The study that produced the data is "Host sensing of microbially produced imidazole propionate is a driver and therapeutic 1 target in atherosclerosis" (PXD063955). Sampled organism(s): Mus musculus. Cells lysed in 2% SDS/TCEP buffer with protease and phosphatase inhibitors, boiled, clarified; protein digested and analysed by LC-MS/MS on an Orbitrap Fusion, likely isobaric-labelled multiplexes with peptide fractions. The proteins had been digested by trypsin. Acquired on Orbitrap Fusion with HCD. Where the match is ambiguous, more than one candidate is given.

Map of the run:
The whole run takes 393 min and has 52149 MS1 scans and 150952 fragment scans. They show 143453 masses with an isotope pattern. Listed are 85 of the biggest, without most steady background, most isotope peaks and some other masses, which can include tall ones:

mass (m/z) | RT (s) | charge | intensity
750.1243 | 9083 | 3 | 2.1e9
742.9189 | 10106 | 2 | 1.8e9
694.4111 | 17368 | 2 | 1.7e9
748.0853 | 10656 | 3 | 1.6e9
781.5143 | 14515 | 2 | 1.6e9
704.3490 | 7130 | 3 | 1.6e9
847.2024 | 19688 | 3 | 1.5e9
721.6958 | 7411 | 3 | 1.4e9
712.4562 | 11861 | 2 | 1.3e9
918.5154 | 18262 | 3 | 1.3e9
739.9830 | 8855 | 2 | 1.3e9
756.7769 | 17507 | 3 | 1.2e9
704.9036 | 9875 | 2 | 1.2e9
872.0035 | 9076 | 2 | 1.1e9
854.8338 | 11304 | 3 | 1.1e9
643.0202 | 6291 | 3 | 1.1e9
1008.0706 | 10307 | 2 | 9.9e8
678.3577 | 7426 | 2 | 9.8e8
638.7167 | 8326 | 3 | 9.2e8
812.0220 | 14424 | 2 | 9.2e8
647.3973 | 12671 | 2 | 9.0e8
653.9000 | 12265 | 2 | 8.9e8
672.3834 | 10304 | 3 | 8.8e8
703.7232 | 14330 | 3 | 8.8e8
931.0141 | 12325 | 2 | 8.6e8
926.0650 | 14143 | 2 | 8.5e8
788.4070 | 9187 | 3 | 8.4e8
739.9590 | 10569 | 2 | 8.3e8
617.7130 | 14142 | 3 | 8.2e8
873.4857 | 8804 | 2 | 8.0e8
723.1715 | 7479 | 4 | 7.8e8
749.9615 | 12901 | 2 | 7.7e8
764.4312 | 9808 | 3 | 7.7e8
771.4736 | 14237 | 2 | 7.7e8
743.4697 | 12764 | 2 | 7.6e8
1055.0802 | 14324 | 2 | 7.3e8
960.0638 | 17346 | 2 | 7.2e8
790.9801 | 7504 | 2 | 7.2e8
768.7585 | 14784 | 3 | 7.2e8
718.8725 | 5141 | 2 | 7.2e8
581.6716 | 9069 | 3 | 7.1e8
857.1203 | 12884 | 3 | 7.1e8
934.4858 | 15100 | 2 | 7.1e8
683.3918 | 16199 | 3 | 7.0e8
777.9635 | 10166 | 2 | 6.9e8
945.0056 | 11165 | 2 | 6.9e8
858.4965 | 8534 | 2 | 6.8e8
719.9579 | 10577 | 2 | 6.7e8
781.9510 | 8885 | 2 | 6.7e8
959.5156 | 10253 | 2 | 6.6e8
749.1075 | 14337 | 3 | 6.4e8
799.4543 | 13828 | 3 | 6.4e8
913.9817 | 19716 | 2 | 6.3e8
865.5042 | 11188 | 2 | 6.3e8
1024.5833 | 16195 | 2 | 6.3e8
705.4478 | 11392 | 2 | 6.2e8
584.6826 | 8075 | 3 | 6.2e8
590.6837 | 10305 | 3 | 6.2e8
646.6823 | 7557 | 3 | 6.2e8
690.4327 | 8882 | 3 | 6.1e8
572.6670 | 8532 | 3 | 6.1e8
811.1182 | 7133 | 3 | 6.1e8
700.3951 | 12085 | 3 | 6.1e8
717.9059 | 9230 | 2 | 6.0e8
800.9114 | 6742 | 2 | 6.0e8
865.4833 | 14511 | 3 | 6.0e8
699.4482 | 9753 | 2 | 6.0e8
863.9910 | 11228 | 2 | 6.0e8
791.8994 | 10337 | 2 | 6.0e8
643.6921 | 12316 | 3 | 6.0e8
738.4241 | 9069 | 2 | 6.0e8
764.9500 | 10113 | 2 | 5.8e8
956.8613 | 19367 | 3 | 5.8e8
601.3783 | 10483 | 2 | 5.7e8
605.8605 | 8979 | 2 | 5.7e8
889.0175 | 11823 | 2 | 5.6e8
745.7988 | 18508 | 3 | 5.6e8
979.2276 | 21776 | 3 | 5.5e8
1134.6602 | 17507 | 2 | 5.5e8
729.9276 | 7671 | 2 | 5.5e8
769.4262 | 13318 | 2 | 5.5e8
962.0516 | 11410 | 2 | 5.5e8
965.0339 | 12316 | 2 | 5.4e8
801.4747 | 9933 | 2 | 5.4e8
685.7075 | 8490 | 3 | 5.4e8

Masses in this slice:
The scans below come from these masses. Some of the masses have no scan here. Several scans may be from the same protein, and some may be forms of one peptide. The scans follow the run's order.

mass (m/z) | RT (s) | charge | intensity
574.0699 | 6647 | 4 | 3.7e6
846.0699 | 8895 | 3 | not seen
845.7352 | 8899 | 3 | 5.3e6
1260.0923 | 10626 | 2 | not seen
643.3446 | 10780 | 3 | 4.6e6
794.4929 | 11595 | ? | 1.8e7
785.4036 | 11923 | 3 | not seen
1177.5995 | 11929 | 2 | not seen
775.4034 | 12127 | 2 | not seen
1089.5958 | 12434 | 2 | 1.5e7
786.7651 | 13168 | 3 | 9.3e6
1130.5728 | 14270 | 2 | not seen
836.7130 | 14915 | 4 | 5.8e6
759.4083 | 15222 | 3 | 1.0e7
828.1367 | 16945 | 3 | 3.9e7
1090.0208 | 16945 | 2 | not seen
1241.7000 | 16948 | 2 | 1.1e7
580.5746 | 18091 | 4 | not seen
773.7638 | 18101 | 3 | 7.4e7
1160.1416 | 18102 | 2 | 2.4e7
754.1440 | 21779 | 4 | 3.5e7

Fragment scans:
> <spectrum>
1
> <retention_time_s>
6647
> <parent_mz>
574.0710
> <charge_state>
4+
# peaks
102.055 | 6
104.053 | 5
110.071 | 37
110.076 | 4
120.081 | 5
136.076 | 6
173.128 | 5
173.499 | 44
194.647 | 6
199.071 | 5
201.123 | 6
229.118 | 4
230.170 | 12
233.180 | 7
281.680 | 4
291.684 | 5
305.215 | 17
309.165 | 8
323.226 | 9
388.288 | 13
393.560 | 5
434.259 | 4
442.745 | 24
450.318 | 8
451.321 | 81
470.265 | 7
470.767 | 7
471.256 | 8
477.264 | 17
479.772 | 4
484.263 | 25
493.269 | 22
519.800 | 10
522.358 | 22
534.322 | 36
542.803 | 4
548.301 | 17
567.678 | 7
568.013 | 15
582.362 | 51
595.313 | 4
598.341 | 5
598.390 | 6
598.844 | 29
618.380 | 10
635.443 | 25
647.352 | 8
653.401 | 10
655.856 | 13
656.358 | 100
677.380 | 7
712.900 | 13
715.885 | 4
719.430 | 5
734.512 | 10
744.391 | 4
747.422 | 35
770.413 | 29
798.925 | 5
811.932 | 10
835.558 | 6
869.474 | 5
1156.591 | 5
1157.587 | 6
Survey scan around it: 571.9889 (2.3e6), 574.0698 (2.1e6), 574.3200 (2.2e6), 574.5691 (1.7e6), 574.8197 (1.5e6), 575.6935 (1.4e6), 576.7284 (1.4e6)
Explained peaks: 451.321 y1 | 582.362 y2 | 291.684 y2 2+ | 653.401 y3 | 869.474 y5 | 477.264 b2 | 548.301 b3 | 534.322 b5 2+ | 598.844 b6 2+ | 656.358 b7 2+ | 712.900 b8 2+ | 770.413 b9 2+ | 647.352 b7-H2O 2+ | 811.932 b10-H2O 2+ | 201.123 DI-CO internal | 229.118 DI internal | 677.380 K[TMTpro]ED internal | 102.055 imm E | 104.053 imm M | 305.215 intact tag
Peptide: [TMTpro]-GDASK[TMTpro]EDIDTAMK[TMTpro] - confident
Probable co-eluting peptide: [TMTpro]-ELAEHTVIAK[TMTpro], charge 3, m/z 573.68; its peaks: 522.358 y2 | 618.380 b3 | 635.443 y3 | 734.512 y4 | 747.422 b4 | 835.558 y5

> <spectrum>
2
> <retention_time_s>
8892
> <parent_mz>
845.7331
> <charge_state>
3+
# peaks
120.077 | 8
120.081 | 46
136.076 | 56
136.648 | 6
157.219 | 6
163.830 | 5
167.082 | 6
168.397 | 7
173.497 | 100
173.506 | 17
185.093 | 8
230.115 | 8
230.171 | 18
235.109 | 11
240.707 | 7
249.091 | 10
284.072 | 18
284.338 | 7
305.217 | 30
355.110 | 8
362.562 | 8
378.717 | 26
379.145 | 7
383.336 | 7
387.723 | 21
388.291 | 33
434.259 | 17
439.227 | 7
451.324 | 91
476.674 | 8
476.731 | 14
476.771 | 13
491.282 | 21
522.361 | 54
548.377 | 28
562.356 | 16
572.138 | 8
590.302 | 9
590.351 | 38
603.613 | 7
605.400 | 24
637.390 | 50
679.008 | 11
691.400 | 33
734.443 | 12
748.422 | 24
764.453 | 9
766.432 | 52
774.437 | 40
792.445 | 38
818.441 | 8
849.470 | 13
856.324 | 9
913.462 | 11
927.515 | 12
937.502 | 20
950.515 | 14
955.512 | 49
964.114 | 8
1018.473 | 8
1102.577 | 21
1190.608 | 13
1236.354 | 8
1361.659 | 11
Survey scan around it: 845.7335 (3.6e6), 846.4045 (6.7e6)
Explained peaks: 451.324 y1 | 522.361 y2 | 637.390 y3 | 766.432 y4 | 913.462 y5 | 434.259 b1 | 491.282 b2 | 590.351 b3 | 691.400 b4 | 792.445 b5 | 955.512 b6 | 1102.577 b7 | 1361.659 b10 | 748.422 y4-H2O | 849.470 y5-CH4SO | 950.515 y6-CH4SO | 774.437 b5-H2O | 937.502 b6-H2O | 562.356 a3 | 764.453 a5 | 927.515 a6 | 235.109 FS internal | 249.091 TM[Oxidation] internal | 120.081 imm F | 136.076 imm Y | 305.217 intact tag
Peptide: [TMTpro]-EGVTTYFSGDC[Carbamidomethyl]TM[Oxidation]EDAK[TMTpro] - confident

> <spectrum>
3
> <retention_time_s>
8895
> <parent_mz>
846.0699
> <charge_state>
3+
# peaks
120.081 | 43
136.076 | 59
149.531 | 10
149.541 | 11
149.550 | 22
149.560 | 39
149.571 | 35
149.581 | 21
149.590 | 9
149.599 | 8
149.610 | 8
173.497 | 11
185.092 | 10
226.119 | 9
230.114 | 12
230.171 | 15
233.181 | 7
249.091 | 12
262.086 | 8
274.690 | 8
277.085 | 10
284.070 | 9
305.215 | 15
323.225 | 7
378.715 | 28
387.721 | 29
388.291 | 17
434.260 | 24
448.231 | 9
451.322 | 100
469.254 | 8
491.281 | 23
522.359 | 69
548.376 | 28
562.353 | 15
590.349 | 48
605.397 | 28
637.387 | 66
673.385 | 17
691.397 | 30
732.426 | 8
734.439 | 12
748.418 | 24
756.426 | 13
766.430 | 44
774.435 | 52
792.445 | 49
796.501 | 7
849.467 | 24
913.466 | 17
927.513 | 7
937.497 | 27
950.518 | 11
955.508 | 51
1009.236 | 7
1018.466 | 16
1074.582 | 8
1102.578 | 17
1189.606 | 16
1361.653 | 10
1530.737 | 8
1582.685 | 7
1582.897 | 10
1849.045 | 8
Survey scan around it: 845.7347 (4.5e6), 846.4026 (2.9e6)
Explained peaks: 451.322 y1 | 522.359 y2 | 637.387 y3 | 766.430 y4 | 913.466 y5 | 434.260 b1 | 491.281 b2 | 590.349 b3 | 691.397 b4 | 792.445 b5 | 955.508 b6 | 1102.578 b7 | 1189.606 b8 | 1361.653 b10 | 748.418 y4-H2O | 849.467 y5-CH4SO | 448.231 y5-H2O 2+ | 950.518 y6-CH4SO | 673.385 b4-H2O | 774.435 b5-H2O | 937.497 b6-H2O | 562.353 a3 | 927.513 a6 | 1074.582 a7 | 249.091 TM[Oxidation] internal | 262.086 C[Carbamidomethyl]T internal | 277.085 M[Oxidation]E internal | 120.081 imm F | 136.076 imm Y | 305.215 intact tag
Peptide: [TMTpro]-EGVTTYFSGDC[Carbamidomethyl]TM[Oxidation]EDAK[TMTpro] isolated at M+1 - confident

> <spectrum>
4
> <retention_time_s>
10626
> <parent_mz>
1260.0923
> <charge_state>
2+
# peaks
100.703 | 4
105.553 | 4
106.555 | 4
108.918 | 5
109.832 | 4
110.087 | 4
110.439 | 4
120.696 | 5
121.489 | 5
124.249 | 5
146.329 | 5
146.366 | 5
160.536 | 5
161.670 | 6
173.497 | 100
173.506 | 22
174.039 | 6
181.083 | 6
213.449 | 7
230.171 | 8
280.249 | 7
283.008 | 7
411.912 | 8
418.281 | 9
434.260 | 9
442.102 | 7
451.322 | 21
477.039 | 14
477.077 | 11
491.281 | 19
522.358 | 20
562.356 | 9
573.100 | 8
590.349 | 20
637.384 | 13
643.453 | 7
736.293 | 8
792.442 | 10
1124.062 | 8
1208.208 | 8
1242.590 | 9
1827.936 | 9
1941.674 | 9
Against scan 2, the neutral mass is about 16.01 Da lighter. The peaks in common include scan 2's b1, b2, b3, b5, y1, y2 and y3.
Explained peaks: 451.322 y1 | 522.358 y2 | 637.384 y3 | 434.260 b1 | 491.281 b2 | 590.349 b3 | 792.442 b5 | 562.356 a3
Peptide: [TMTpro]-EGVTTYFSGDC[Carbamidomethyl]TMEDAK[TMTpro] - probable

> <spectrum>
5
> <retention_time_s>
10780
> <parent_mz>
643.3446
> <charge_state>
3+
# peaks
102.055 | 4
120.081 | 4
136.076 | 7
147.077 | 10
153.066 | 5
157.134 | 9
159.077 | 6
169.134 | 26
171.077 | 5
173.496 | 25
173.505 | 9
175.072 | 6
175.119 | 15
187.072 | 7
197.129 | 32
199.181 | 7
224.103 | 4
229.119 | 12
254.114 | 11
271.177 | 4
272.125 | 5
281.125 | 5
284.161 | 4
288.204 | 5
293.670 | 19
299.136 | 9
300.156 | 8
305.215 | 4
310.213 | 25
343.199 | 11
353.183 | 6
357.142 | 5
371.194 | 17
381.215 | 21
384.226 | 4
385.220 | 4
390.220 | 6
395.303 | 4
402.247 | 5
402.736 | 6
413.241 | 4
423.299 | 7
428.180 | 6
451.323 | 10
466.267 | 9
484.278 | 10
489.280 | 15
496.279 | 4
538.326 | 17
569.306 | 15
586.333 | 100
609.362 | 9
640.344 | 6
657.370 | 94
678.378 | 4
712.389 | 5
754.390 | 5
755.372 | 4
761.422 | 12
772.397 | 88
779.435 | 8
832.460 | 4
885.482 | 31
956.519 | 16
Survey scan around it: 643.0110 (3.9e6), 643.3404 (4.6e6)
Explained peaks: 175.119 y1 | 402.247 y3 | 885.482 y17 2+ | 159.077 b2 | 586.333 b6 | 293.670 b6 2+ | 385.220 y3-NH3 | 299.136 b4-H2O | 569.306 b6-NH3 | 102.055 imm E
Peptide: GTASRLWGLGGGGEARQVR - possible

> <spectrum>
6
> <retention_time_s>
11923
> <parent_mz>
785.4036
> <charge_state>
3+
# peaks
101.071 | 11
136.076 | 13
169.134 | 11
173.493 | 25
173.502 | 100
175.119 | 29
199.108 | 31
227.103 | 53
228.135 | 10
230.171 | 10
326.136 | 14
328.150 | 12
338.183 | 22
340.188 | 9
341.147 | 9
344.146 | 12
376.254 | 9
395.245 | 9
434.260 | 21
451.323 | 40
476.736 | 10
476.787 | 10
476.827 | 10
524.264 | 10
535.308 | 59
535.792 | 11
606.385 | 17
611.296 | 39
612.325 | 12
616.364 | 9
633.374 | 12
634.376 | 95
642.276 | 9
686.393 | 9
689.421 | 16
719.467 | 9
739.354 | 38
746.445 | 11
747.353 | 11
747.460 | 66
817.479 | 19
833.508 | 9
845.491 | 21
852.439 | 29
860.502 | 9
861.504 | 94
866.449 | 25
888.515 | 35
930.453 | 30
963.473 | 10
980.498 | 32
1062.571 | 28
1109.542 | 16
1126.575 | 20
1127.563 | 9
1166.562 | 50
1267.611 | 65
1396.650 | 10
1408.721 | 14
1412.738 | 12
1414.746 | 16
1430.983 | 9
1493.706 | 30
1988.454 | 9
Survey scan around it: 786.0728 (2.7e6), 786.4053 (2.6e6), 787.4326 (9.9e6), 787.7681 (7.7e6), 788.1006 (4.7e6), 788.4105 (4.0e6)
Explained peaks: 175.119 y1 | 338.183 y2 | 524.264 y3 | 611.296 y4 | 739.354 y5 | 852.439 y6 | 980.498 y7 | 1109.542 y8 | 1166.562 y9 | 1267.611 y10 | 1396.650 y11 | 1493.706 y12 | 747.353 y12 2+ | 434.260 b1 | 535.308 b2 | 634.376 b3 | 747.460 b4 | 861.504 b5 | 963.473 y7-NH3 | 616.364 b3-H2O | 606.385 a3 | 719.467 a4 | 833.508 a5 | 199.108 PE-CO internal | 227.103 PE internal | 228.135 IN internal | 328.150 PET internal | 341.147 NPE internal | 642.276 PETGEQ internal | 101.071 imm Q | 136.076 imm Y
Peptide: [TMTpro]-ETVINPETGEQIQSWYR - confident

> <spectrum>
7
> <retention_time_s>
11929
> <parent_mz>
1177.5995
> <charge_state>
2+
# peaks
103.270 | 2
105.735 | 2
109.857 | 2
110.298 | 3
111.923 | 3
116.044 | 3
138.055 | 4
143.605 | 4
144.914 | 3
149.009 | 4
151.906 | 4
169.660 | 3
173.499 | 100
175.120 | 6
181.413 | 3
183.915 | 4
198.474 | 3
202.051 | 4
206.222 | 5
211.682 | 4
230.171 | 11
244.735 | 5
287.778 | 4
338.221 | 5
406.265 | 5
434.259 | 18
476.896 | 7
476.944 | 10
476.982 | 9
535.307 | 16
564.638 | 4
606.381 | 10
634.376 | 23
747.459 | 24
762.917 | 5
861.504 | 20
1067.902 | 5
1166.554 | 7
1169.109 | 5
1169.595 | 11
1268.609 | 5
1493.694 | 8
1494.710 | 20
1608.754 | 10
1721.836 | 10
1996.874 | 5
Same neutral mass as scan 6, at another charge and at about the same time. Recurring here: scan 6's b1, b2, b3, b4, b5, y1 and y9.
Explained peaks: 175.120 y1 | 1166.554 y9 | 434.259 b1 | 535.307 b2 | 634.376 b3 | 747.459 b4 | 861.504 b5 | 406.265 a1 | 606.381 a3
Peptide: [TMTpro]-ETVINPETGEQIQSWYR - probable

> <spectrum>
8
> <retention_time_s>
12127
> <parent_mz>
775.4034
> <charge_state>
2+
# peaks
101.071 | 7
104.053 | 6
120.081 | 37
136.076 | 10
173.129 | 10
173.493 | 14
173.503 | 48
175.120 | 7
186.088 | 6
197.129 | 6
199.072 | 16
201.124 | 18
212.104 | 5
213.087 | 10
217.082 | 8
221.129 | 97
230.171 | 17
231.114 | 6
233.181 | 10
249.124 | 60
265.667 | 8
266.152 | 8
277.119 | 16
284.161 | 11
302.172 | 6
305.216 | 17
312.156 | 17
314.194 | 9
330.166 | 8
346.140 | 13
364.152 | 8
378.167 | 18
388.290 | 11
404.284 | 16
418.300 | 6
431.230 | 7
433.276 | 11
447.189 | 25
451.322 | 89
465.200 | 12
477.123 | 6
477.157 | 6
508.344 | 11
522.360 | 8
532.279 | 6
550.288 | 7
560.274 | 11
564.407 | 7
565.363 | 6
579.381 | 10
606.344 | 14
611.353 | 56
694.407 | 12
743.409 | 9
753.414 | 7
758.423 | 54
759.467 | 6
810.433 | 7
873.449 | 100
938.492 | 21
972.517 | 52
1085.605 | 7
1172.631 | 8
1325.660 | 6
Explained peaks: 451.322 y1 | 611.353 y2 | 758.423 y3 | 873.449 y4 | 972.517 y5 | 1085.605 y6 | 1172.631 y7 | 249.124 b2 | 378.167 b3 | 465.200 b4 | 231.114 b2-H2O | 447.189 b4-H2O | 560.274 b5-H2O | 221.129 a2 | 173.129 SL-CO internal | 199.072 ES-H2O internal | 201.124 SL internal | 217.082 ES internal | 277.119 FE internal | 312.156 ESL-H2O internal | 330.166 ESL internal | 346.140 FES-H2O internal | 364.152 FES internal | 120.081 imm F | 305.216 intact tag
Peptide: TFESLVDFC[Carbamidomethyl]K[TMTpro] - confident

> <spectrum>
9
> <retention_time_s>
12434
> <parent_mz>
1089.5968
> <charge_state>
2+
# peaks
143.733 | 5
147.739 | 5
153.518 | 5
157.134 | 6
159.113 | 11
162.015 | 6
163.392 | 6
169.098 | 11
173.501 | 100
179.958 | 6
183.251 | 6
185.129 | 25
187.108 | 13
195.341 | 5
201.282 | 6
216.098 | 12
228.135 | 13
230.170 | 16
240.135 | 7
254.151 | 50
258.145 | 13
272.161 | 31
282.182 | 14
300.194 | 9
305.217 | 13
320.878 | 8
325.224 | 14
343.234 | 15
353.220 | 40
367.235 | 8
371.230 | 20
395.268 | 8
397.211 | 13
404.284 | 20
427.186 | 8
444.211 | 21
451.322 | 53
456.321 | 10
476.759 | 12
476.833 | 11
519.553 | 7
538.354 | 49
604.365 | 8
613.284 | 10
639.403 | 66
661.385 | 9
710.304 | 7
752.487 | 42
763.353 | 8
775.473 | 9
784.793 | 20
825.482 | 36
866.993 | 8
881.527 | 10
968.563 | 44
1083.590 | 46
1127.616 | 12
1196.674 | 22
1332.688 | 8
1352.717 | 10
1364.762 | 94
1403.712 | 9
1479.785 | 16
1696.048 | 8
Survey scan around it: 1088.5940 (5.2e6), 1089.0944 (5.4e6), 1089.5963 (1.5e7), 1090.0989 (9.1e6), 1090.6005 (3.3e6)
Explained peaks: 451.322 y1 | 538.354 y2 | 639.403 y3 | 752.487 y4 | 881.527 y5 | 968.563 y6 | 1083.590 y7 | 1196.674 y8 | 1364.762 y10 | 1479.785 y11 | 185.129 b2 | 272.161 b3 | 371.230 b4 | 254.151 b3-H2O | 353.220 b4-H2O | 157.134 a2 | 343.234 a4 | 159.113 SV-CO internal | 169.098 PA internal | 187.108 SV internal | 216.098 NT internal | 228.135 LN internal | 240.135 ASV-H2O internal | 258.145 ASV internal | 282.182 PAL internal | 300.194 SVL internal | 397.211 DPAL internal | 444.211 LNTD internal | 613.284 PALDSE internal | 305.217 intact tag
Peptide: LASVLNTDPALDSELTSK[TMTpro] - confident

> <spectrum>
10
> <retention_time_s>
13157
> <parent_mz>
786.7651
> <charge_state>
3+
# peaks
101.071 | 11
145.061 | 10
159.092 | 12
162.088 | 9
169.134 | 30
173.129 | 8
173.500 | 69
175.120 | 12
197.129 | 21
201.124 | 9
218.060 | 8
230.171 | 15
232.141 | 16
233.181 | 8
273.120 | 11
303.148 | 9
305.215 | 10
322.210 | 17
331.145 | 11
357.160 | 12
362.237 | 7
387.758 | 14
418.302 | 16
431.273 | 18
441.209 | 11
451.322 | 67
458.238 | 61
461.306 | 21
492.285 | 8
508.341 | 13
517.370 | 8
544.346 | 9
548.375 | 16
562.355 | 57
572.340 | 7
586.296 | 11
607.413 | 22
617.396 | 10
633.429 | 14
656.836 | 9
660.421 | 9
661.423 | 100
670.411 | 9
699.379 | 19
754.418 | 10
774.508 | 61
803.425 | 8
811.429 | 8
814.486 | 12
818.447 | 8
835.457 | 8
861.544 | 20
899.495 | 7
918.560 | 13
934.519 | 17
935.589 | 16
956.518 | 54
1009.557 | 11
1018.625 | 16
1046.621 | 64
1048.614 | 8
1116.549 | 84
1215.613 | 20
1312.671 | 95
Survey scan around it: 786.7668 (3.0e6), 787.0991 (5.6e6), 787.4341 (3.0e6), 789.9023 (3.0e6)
Explained peaks: 175.120 y1 | 232.141 y2 | 458.238 y4 | 586.296 y5 | 699.379 y6 | 899.495 y8 | 956.518 y9 | 1116.549 y10 | 1215.613 y11 | 1312.671 y12 | 656.836 y12 2+ | 362.237 b1 | 461.306 b2 | 562.355 b3 | 661.423 b4 | 774.508 b5 | 861.544 b6 | 918.560 b7 | 1046.621 b8 | 441.209 y4-NH3 | 544.346 b3-H2O | 633.429 a4 | 1018.625 a8 | 145.061 SG internal | 169.134 PV-CO internal | 173.129 VT-CO internal | 197.129 PV internal | 201.124 VT internal | 218.060 C[Carbamidomethyl]G internal | 273.120 SGQ internal | 331.145 C[Carbamidomethyl]GL internal | 357.160 PVC[Carbamidomethyl] internal | 101.071 imm Q | 305.215 intact tag
Peptide: [TMTpro]-GVTVLSGQPVC[Carbamidomethyl]GLSLQPEGR - confident

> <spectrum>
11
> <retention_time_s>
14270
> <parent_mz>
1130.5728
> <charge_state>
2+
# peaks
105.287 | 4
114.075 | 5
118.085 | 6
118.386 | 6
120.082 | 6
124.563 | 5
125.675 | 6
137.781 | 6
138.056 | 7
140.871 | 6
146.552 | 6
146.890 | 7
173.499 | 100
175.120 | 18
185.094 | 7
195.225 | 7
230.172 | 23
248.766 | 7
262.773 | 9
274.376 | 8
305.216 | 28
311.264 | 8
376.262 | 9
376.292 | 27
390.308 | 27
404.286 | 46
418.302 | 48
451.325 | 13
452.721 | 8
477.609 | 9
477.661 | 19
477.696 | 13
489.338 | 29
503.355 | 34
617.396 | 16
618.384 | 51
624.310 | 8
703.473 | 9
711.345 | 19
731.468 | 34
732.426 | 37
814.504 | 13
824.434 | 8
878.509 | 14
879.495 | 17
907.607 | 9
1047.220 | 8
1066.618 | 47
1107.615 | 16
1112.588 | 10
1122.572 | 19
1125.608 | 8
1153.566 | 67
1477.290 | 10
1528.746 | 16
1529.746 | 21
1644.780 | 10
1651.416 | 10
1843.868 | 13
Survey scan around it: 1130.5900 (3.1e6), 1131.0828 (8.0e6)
Explained peaks: 175.120 y1 | 624.310 y5 | 711.345 y6 | 824.434 y7 | 1153.566 y10 | 1528.746 y13 | 418.302 b1 | 489.338 b2 | 617.396 b3 | 732.426 b4 | 879.495 b5 | 1107.615 b7 | 390.308 a1 | 120.082 imm F | 305.216 intact tag | 1529.746 y13 M+1
Peptide: [TMTpro]-LAQDFLDSQNLSAYNTR - probable

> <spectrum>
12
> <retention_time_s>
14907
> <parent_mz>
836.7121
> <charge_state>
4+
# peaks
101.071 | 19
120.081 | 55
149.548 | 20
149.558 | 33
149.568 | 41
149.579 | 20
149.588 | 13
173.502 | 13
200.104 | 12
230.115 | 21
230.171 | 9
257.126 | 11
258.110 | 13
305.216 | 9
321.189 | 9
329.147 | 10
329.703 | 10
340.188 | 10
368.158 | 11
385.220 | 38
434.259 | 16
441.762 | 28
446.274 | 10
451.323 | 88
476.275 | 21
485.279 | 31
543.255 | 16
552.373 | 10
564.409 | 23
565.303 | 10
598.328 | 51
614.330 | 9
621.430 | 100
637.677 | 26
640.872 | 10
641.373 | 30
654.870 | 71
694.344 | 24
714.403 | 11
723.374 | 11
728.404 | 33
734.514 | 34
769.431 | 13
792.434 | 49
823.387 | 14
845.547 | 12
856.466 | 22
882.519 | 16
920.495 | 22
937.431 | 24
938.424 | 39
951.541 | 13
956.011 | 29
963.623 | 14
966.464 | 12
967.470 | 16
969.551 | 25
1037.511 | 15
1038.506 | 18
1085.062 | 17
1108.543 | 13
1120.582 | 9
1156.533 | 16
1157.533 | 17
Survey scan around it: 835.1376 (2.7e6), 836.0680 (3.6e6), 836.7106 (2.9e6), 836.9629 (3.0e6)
Explained peaks: 451.323 y1 | 564.409 y2 | 621.430 y3 | 734.514 y4 | 963.623 y6 | 641.373 b4 | 321.189 b4 2+ | 769.431 b5 | 385.220 b5 2+ | 882.519 b6 | 441.762 b6 2+ | 969.551 b7 | 485.279 b7 2+ | 598.328 b9 2+ | 654.870 b10 2+ | 728.404 b11 2+ | 792.434 b12 2+ | 856.466 b13 2+ | 920.495 b14 2+ | 956.011 b15 2+ | 845.547 y5-NH3 | 951.541 b7-H2O | 476.275 b7-H2O 2+ | 200.104 QA internal | 230.115 TQ internal | 257.126 QQ internal | 258.110 QE internal | 329.147 AQE internal | 340.188 PEL internal | 101.071 imm Q | 120.081 imm F | 305.216 intact tag
Peptide: [TMTpro]-AAGHQLSPELFQQQAQEAAATQLGLK[TMTpro] - confident
Probable co-eluting peptide: [TMTpro]-EMEENFALEAANYQDTIGR, charge 3, m/z 835.73; its peaks: 446.274 y4 | 565.303 b2 | 694.344 b3 | 823.387 b4 | 937.431 b5 | 1037.511 y9 | 1108.543 y10

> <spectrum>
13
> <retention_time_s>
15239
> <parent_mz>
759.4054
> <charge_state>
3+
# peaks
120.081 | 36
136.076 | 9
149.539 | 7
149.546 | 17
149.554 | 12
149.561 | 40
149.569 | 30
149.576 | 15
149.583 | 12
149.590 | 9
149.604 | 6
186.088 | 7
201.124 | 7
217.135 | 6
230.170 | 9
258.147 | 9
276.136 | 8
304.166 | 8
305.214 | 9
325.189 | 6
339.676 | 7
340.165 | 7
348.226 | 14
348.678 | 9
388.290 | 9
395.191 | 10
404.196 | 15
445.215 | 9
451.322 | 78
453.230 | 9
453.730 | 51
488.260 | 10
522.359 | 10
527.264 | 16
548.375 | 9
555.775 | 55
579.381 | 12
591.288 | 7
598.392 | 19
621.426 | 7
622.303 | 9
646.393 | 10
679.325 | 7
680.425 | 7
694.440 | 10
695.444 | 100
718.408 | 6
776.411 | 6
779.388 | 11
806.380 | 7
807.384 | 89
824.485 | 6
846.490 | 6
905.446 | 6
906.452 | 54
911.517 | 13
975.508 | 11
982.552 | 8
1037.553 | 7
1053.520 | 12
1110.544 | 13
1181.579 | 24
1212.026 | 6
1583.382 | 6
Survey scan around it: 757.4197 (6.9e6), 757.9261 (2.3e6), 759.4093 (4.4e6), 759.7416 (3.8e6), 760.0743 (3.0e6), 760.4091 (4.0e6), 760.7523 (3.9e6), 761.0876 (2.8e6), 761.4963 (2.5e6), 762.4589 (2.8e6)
Explained peaks: 451.322 y1 | 598.392 y2 | 695.444 y3 | 348.226 y3 2+ | 824.485 y4 | 911.517 y5 | 982.552 y6 | 622.303 b3 | 679.325 b4 | 807.384 b5 | 906.452 b6 | 1053.520 b7 | 1110.544 b8 | 1181.579 b9 | 779.388 a5 | 186.088 GQ internal | 276.136 FGA internal | 304.166 VFG internal | 120.081 imm F | 305.214 intact tag
Peptide: [TMTpro]-DSDGQVFGALASEPFK[TMTpro] - confident

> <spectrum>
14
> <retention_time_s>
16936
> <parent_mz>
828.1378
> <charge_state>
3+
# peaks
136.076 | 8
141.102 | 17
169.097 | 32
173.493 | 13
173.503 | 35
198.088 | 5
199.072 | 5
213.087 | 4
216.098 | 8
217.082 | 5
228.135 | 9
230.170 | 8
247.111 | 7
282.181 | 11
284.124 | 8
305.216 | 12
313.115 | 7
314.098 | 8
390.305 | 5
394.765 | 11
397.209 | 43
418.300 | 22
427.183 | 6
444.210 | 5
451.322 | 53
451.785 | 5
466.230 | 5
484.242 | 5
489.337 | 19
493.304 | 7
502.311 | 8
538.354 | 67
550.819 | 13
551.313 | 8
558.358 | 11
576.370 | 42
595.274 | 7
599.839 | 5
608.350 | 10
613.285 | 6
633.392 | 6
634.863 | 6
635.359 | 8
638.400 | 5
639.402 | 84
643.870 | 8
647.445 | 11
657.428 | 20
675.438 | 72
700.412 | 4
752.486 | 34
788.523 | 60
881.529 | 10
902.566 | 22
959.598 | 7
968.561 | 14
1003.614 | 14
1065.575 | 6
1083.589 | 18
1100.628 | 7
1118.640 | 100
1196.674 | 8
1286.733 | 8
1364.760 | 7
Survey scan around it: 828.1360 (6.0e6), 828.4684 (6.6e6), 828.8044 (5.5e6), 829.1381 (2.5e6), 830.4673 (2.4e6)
Compared with scan 9, this peptide measures about 304.21 Da heavier. Recurring here: scan 9's y2, y3, y4, y5, y6, y7, y8 and y10. Shifted by that mass: that scan's b2 to 489.337, b3 to 576.370, b4 to 675.438.
Explained peaks: 451.322 y1 | 538.354 y2 | 639.402 y3 | 752.486 y4 | 881.529 y5 | 968.561 y6 | 1083.589 y7 | 1196.674 y8 | 1364.760 y10 | 418.300 b1 | 489.337 b2 | 576.370 b3 | 675.438 b4 | 788.523 b5 | 902.566 b6 | 1003.614 b7 | 1118.640 b8 | 1286.733 b10 | 1065.575 y7-H2O | 558.358 b3-H2O | 657.428 b4-H2O | 1100.628 b8-H2O | 390.305 a1 | 647.445 a4 | 141.102 PA-CO internal | 169.097 PA internal | 198.088 NT-H2O internal | 199.072 TD-H2O internal | 213.087 DP internal | 216.098 NT internal | 217.082 TD internal | 228.135 LN internal | 282.181 PAL internal | 284.124 DPA internal | 397.209 DPAL internal | 444.210 LNTD internal | 484.242 PALDS internal | 613.285 PALDSE internal | 305.216 intact tag
Peptide: [TMTpro]-LASVLNTDPALDSELTSK[TMTpro] - confident

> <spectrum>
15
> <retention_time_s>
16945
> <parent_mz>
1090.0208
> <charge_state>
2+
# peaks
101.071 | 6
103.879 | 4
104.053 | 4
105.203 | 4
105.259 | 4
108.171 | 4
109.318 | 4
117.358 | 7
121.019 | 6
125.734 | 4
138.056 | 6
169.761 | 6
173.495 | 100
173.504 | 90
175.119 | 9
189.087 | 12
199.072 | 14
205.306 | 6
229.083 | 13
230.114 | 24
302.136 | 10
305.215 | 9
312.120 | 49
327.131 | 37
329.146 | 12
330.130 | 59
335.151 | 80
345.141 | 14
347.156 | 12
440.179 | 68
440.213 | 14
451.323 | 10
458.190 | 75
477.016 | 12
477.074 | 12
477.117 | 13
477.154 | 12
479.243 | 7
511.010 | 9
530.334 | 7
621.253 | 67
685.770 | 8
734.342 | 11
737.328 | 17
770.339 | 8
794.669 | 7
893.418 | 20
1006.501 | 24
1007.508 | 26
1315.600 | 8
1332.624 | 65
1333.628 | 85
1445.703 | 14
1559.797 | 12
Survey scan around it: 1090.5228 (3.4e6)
Explained peaks: 175.119 y1 | 335.151 y2 | 737.328 y6 | 893.418 y8 | 1006.501 y9 | 1332.624 y12 | 1445.703 y13 | 229.083 b2 | 330.130 b3 | 458.190 b4 | 621.253 b5 | 734.342 b6 | 1315.600 y12-NH3 | 312.120 b3-H2O | 440.179 b4-H2O | 302.136 a3 | 230.114 TQ internal | 327.131 PND internal | 345.141 DTQ internal | 440.213 LPND internal | 101.071 imm Q | 1007.508 y9 M+1 | 1333.628 y12 M+1
Peptide: [Acetyl]-ADTQYILPNDIGVSSLDC[Carbamidomethyl]R - confident

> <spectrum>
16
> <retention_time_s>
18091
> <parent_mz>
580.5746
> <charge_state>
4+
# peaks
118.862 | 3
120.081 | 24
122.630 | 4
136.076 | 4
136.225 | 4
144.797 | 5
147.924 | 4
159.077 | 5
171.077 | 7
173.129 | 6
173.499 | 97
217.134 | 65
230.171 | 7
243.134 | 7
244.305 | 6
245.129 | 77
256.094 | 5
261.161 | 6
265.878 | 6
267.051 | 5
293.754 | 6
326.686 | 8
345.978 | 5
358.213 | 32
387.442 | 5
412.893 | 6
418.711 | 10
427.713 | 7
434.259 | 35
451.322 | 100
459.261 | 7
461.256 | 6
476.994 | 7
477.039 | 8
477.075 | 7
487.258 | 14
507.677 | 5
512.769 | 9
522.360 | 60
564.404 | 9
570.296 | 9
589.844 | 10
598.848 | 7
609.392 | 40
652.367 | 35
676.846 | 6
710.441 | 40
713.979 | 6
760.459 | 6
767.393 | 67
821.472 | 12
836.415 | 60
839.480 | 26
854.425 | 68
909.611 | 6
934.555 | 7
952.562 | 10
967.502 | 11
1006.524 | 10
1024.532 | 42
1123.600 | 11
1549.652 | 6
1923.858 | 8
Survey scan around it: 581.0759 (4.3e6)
Explained peaks: 451.322 y1 | 522.360 y2 | 609.392 y3 | 710.441 y4 | 839.480 y5 | 952.562 y6 | 598.848 y8 2+ | 434.259 b1 | 652.367 b3 | 767.393 b4 | 854.425 b5 | 967.502 b6 | 1024.532 b7 | 1123.600 b8 | 821.472 y5-H2O | 934.555 y6-H2O | 589.844 y8-H2O 2+ | 836.415 b5-H2O | 1006.524 b7-H2O | 159.077 SA internal | 217.134 PF-CO internal | 243.134 LE internal | 245.129 PF internal | 261.161 FL internal | 358.213 PFL internal | 487.258 PFLE internal | 120.081 imm F
Peptide: [TMTpro]-EFADSLGVPFLETSAK[TMTpro] - confident

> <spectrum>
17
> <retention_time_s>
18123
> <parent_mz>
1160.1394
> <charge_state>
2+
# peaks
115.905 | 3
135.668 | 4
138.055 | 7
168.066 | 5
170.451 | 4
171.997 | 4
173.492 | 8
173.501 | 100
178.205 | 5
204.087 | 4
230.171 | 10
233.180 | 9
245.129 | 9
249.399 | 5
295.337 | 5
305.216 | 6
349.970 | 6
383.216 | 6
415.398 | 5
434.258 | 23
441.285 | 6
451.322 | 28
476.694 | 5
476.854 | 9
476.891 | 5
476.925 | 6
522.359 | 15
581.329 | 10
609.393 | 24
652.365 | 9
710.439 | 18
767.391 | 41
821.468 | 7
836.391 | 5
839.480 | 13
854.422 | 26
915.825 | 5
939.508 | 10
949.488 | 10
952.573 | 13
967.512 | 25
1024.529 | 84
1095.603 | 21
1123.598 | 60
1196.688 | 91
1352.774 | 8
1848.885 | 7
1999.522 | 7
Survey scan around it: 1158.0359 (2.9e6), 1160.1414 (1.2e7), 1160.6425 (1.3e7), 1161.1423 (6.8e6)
The same neutral mass as scan 16, at another charge. Recurring here: that scan's b7, b8, y1, y2, y3, y4, y5 and y6.
Explained peaks: 451.322 y1 | 522.359 y2 | 609.393 y3 | 710.439 y4 | 839.480 y5 | 952.573 y6 | 1196.688 y8 | 1352.774 y10 | 434.258 b1 | 581.329 b2 | 652.365 b3 | 767.391 b4 | 854.422 b5 | 967.512 b6 | 1024.529 b7 | 1123.598 b8 | 821.468 y5-H2O | 949.488 b6-H2O | 939.508 a6 | 1095.603 a8 | 245.129 PF internal | 305.216 intact tag
Peptide: [TMTpro]-EFADSLGVPFLETSAK[TMTpro] - confident

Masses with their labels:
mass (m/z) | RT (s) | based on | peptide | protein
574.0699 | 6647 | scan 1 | [TMTpro]-GDASK[TMTpro]EDIDTAMK[TMTpro] | Hadh
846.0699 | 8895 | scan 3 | [TMTpro]-EGVTTYFSGDC[Carbamidomethyl]TM[Oxidation]EDAK[TMTpro] isolated at M+1 | Dpp3
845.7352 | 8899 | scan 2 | [TMTpro]-EGVTTYFSGDC[Carbamidomethyl]TM[Oxidation]EDAK[TMTpro] | Dpp3
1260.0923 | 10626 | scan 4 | [TMTpro]-EGVTTYFSGDC[Carbamidomethyl]TMEDAK[TMTpro] | Dpp3
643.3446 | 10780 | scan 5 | GTASRLWGLGGGGEARQVR (only a guess) | Oxr1, if the peptide is right
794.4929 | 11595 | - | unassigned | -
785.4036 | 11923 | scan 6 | [TMTpro]-ETVINPETGEQIQSWYR | Dpp3
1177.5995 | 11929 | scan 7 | [TMTpro]-ETVINPETGEQIQSWYR | Dpp3
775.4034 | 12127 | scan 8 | TFESLVDFC[Carbamidomethyl]K[TMTpro] | Hadh
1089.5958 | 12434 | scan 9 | LASVLNTDPALDSELTSK[TMTpro] | Dpp3
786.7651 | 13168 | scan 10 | [TMTpro]-GVTVLSGQPVC[Carbamidomethyl]GLSLQPEGR | Ppox
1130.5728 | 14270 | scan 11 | [TMTpro]-LAQDFLDSQNLSAYNTR | Dpp3
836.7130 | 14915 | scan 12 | [TMTpro]-AAGHQLSPELFQQQAQEAAATQLGLK[TMTpro] | Ppox
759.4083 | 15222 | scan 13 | [TMTpro]-DSDGQVFGALASEPFK[TMTpro] | Oxr1
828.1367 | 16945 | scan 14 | [TMTpro]-LASVLNTDPALDSELTSK[TMTpro] | Dpp3
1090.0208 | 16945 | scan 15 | [Acetyl]-ADTQYILPNDIGVSSLDC[Carbamidomethyl]R | Dpp3
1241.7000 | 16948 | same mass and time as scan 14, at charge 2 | [TMTpro]-LASVLNTDPALDSELTSK[TMTpro] | Dpp3
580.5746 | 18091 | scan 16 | [TMTpro]-EFADSLGVPFLETSAK[TMTpro] | Rab1b
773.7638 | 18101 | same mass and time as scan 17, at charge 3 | [TMTpro]-EFADSLGVPFLETSAK[TMTpro] | Rab1b
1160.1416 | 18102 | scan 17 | [TMTpro]-EFADSLGVPFLETSAK[TMTpro] | Rab1b
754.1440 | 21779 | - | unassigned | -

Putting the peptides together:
- Scans 1 and 8: 2 peptides of Hydroxyacyl-coenzyme A dehydrogenase, mitochondrial (Hadh, Q61425). These scans cover residues 193-202 and 237-249 of its 314 residues.
- Scans 2, 3, 4, 6, 7, 9, 11, 14 and 15: 5 peptides of Dipeptidyl peptidase 3 (Dpp3, Q99KK7). These scans cover residues 2-20, 166-199, 216-233 and 474-490 of its 738 residues.
- Scans 10 and 12: 2 peptides of Protoporphyrinogen oxidase (Ppox, P51175). These scans cover residues 248-267 and 379-404 of its 477 residues.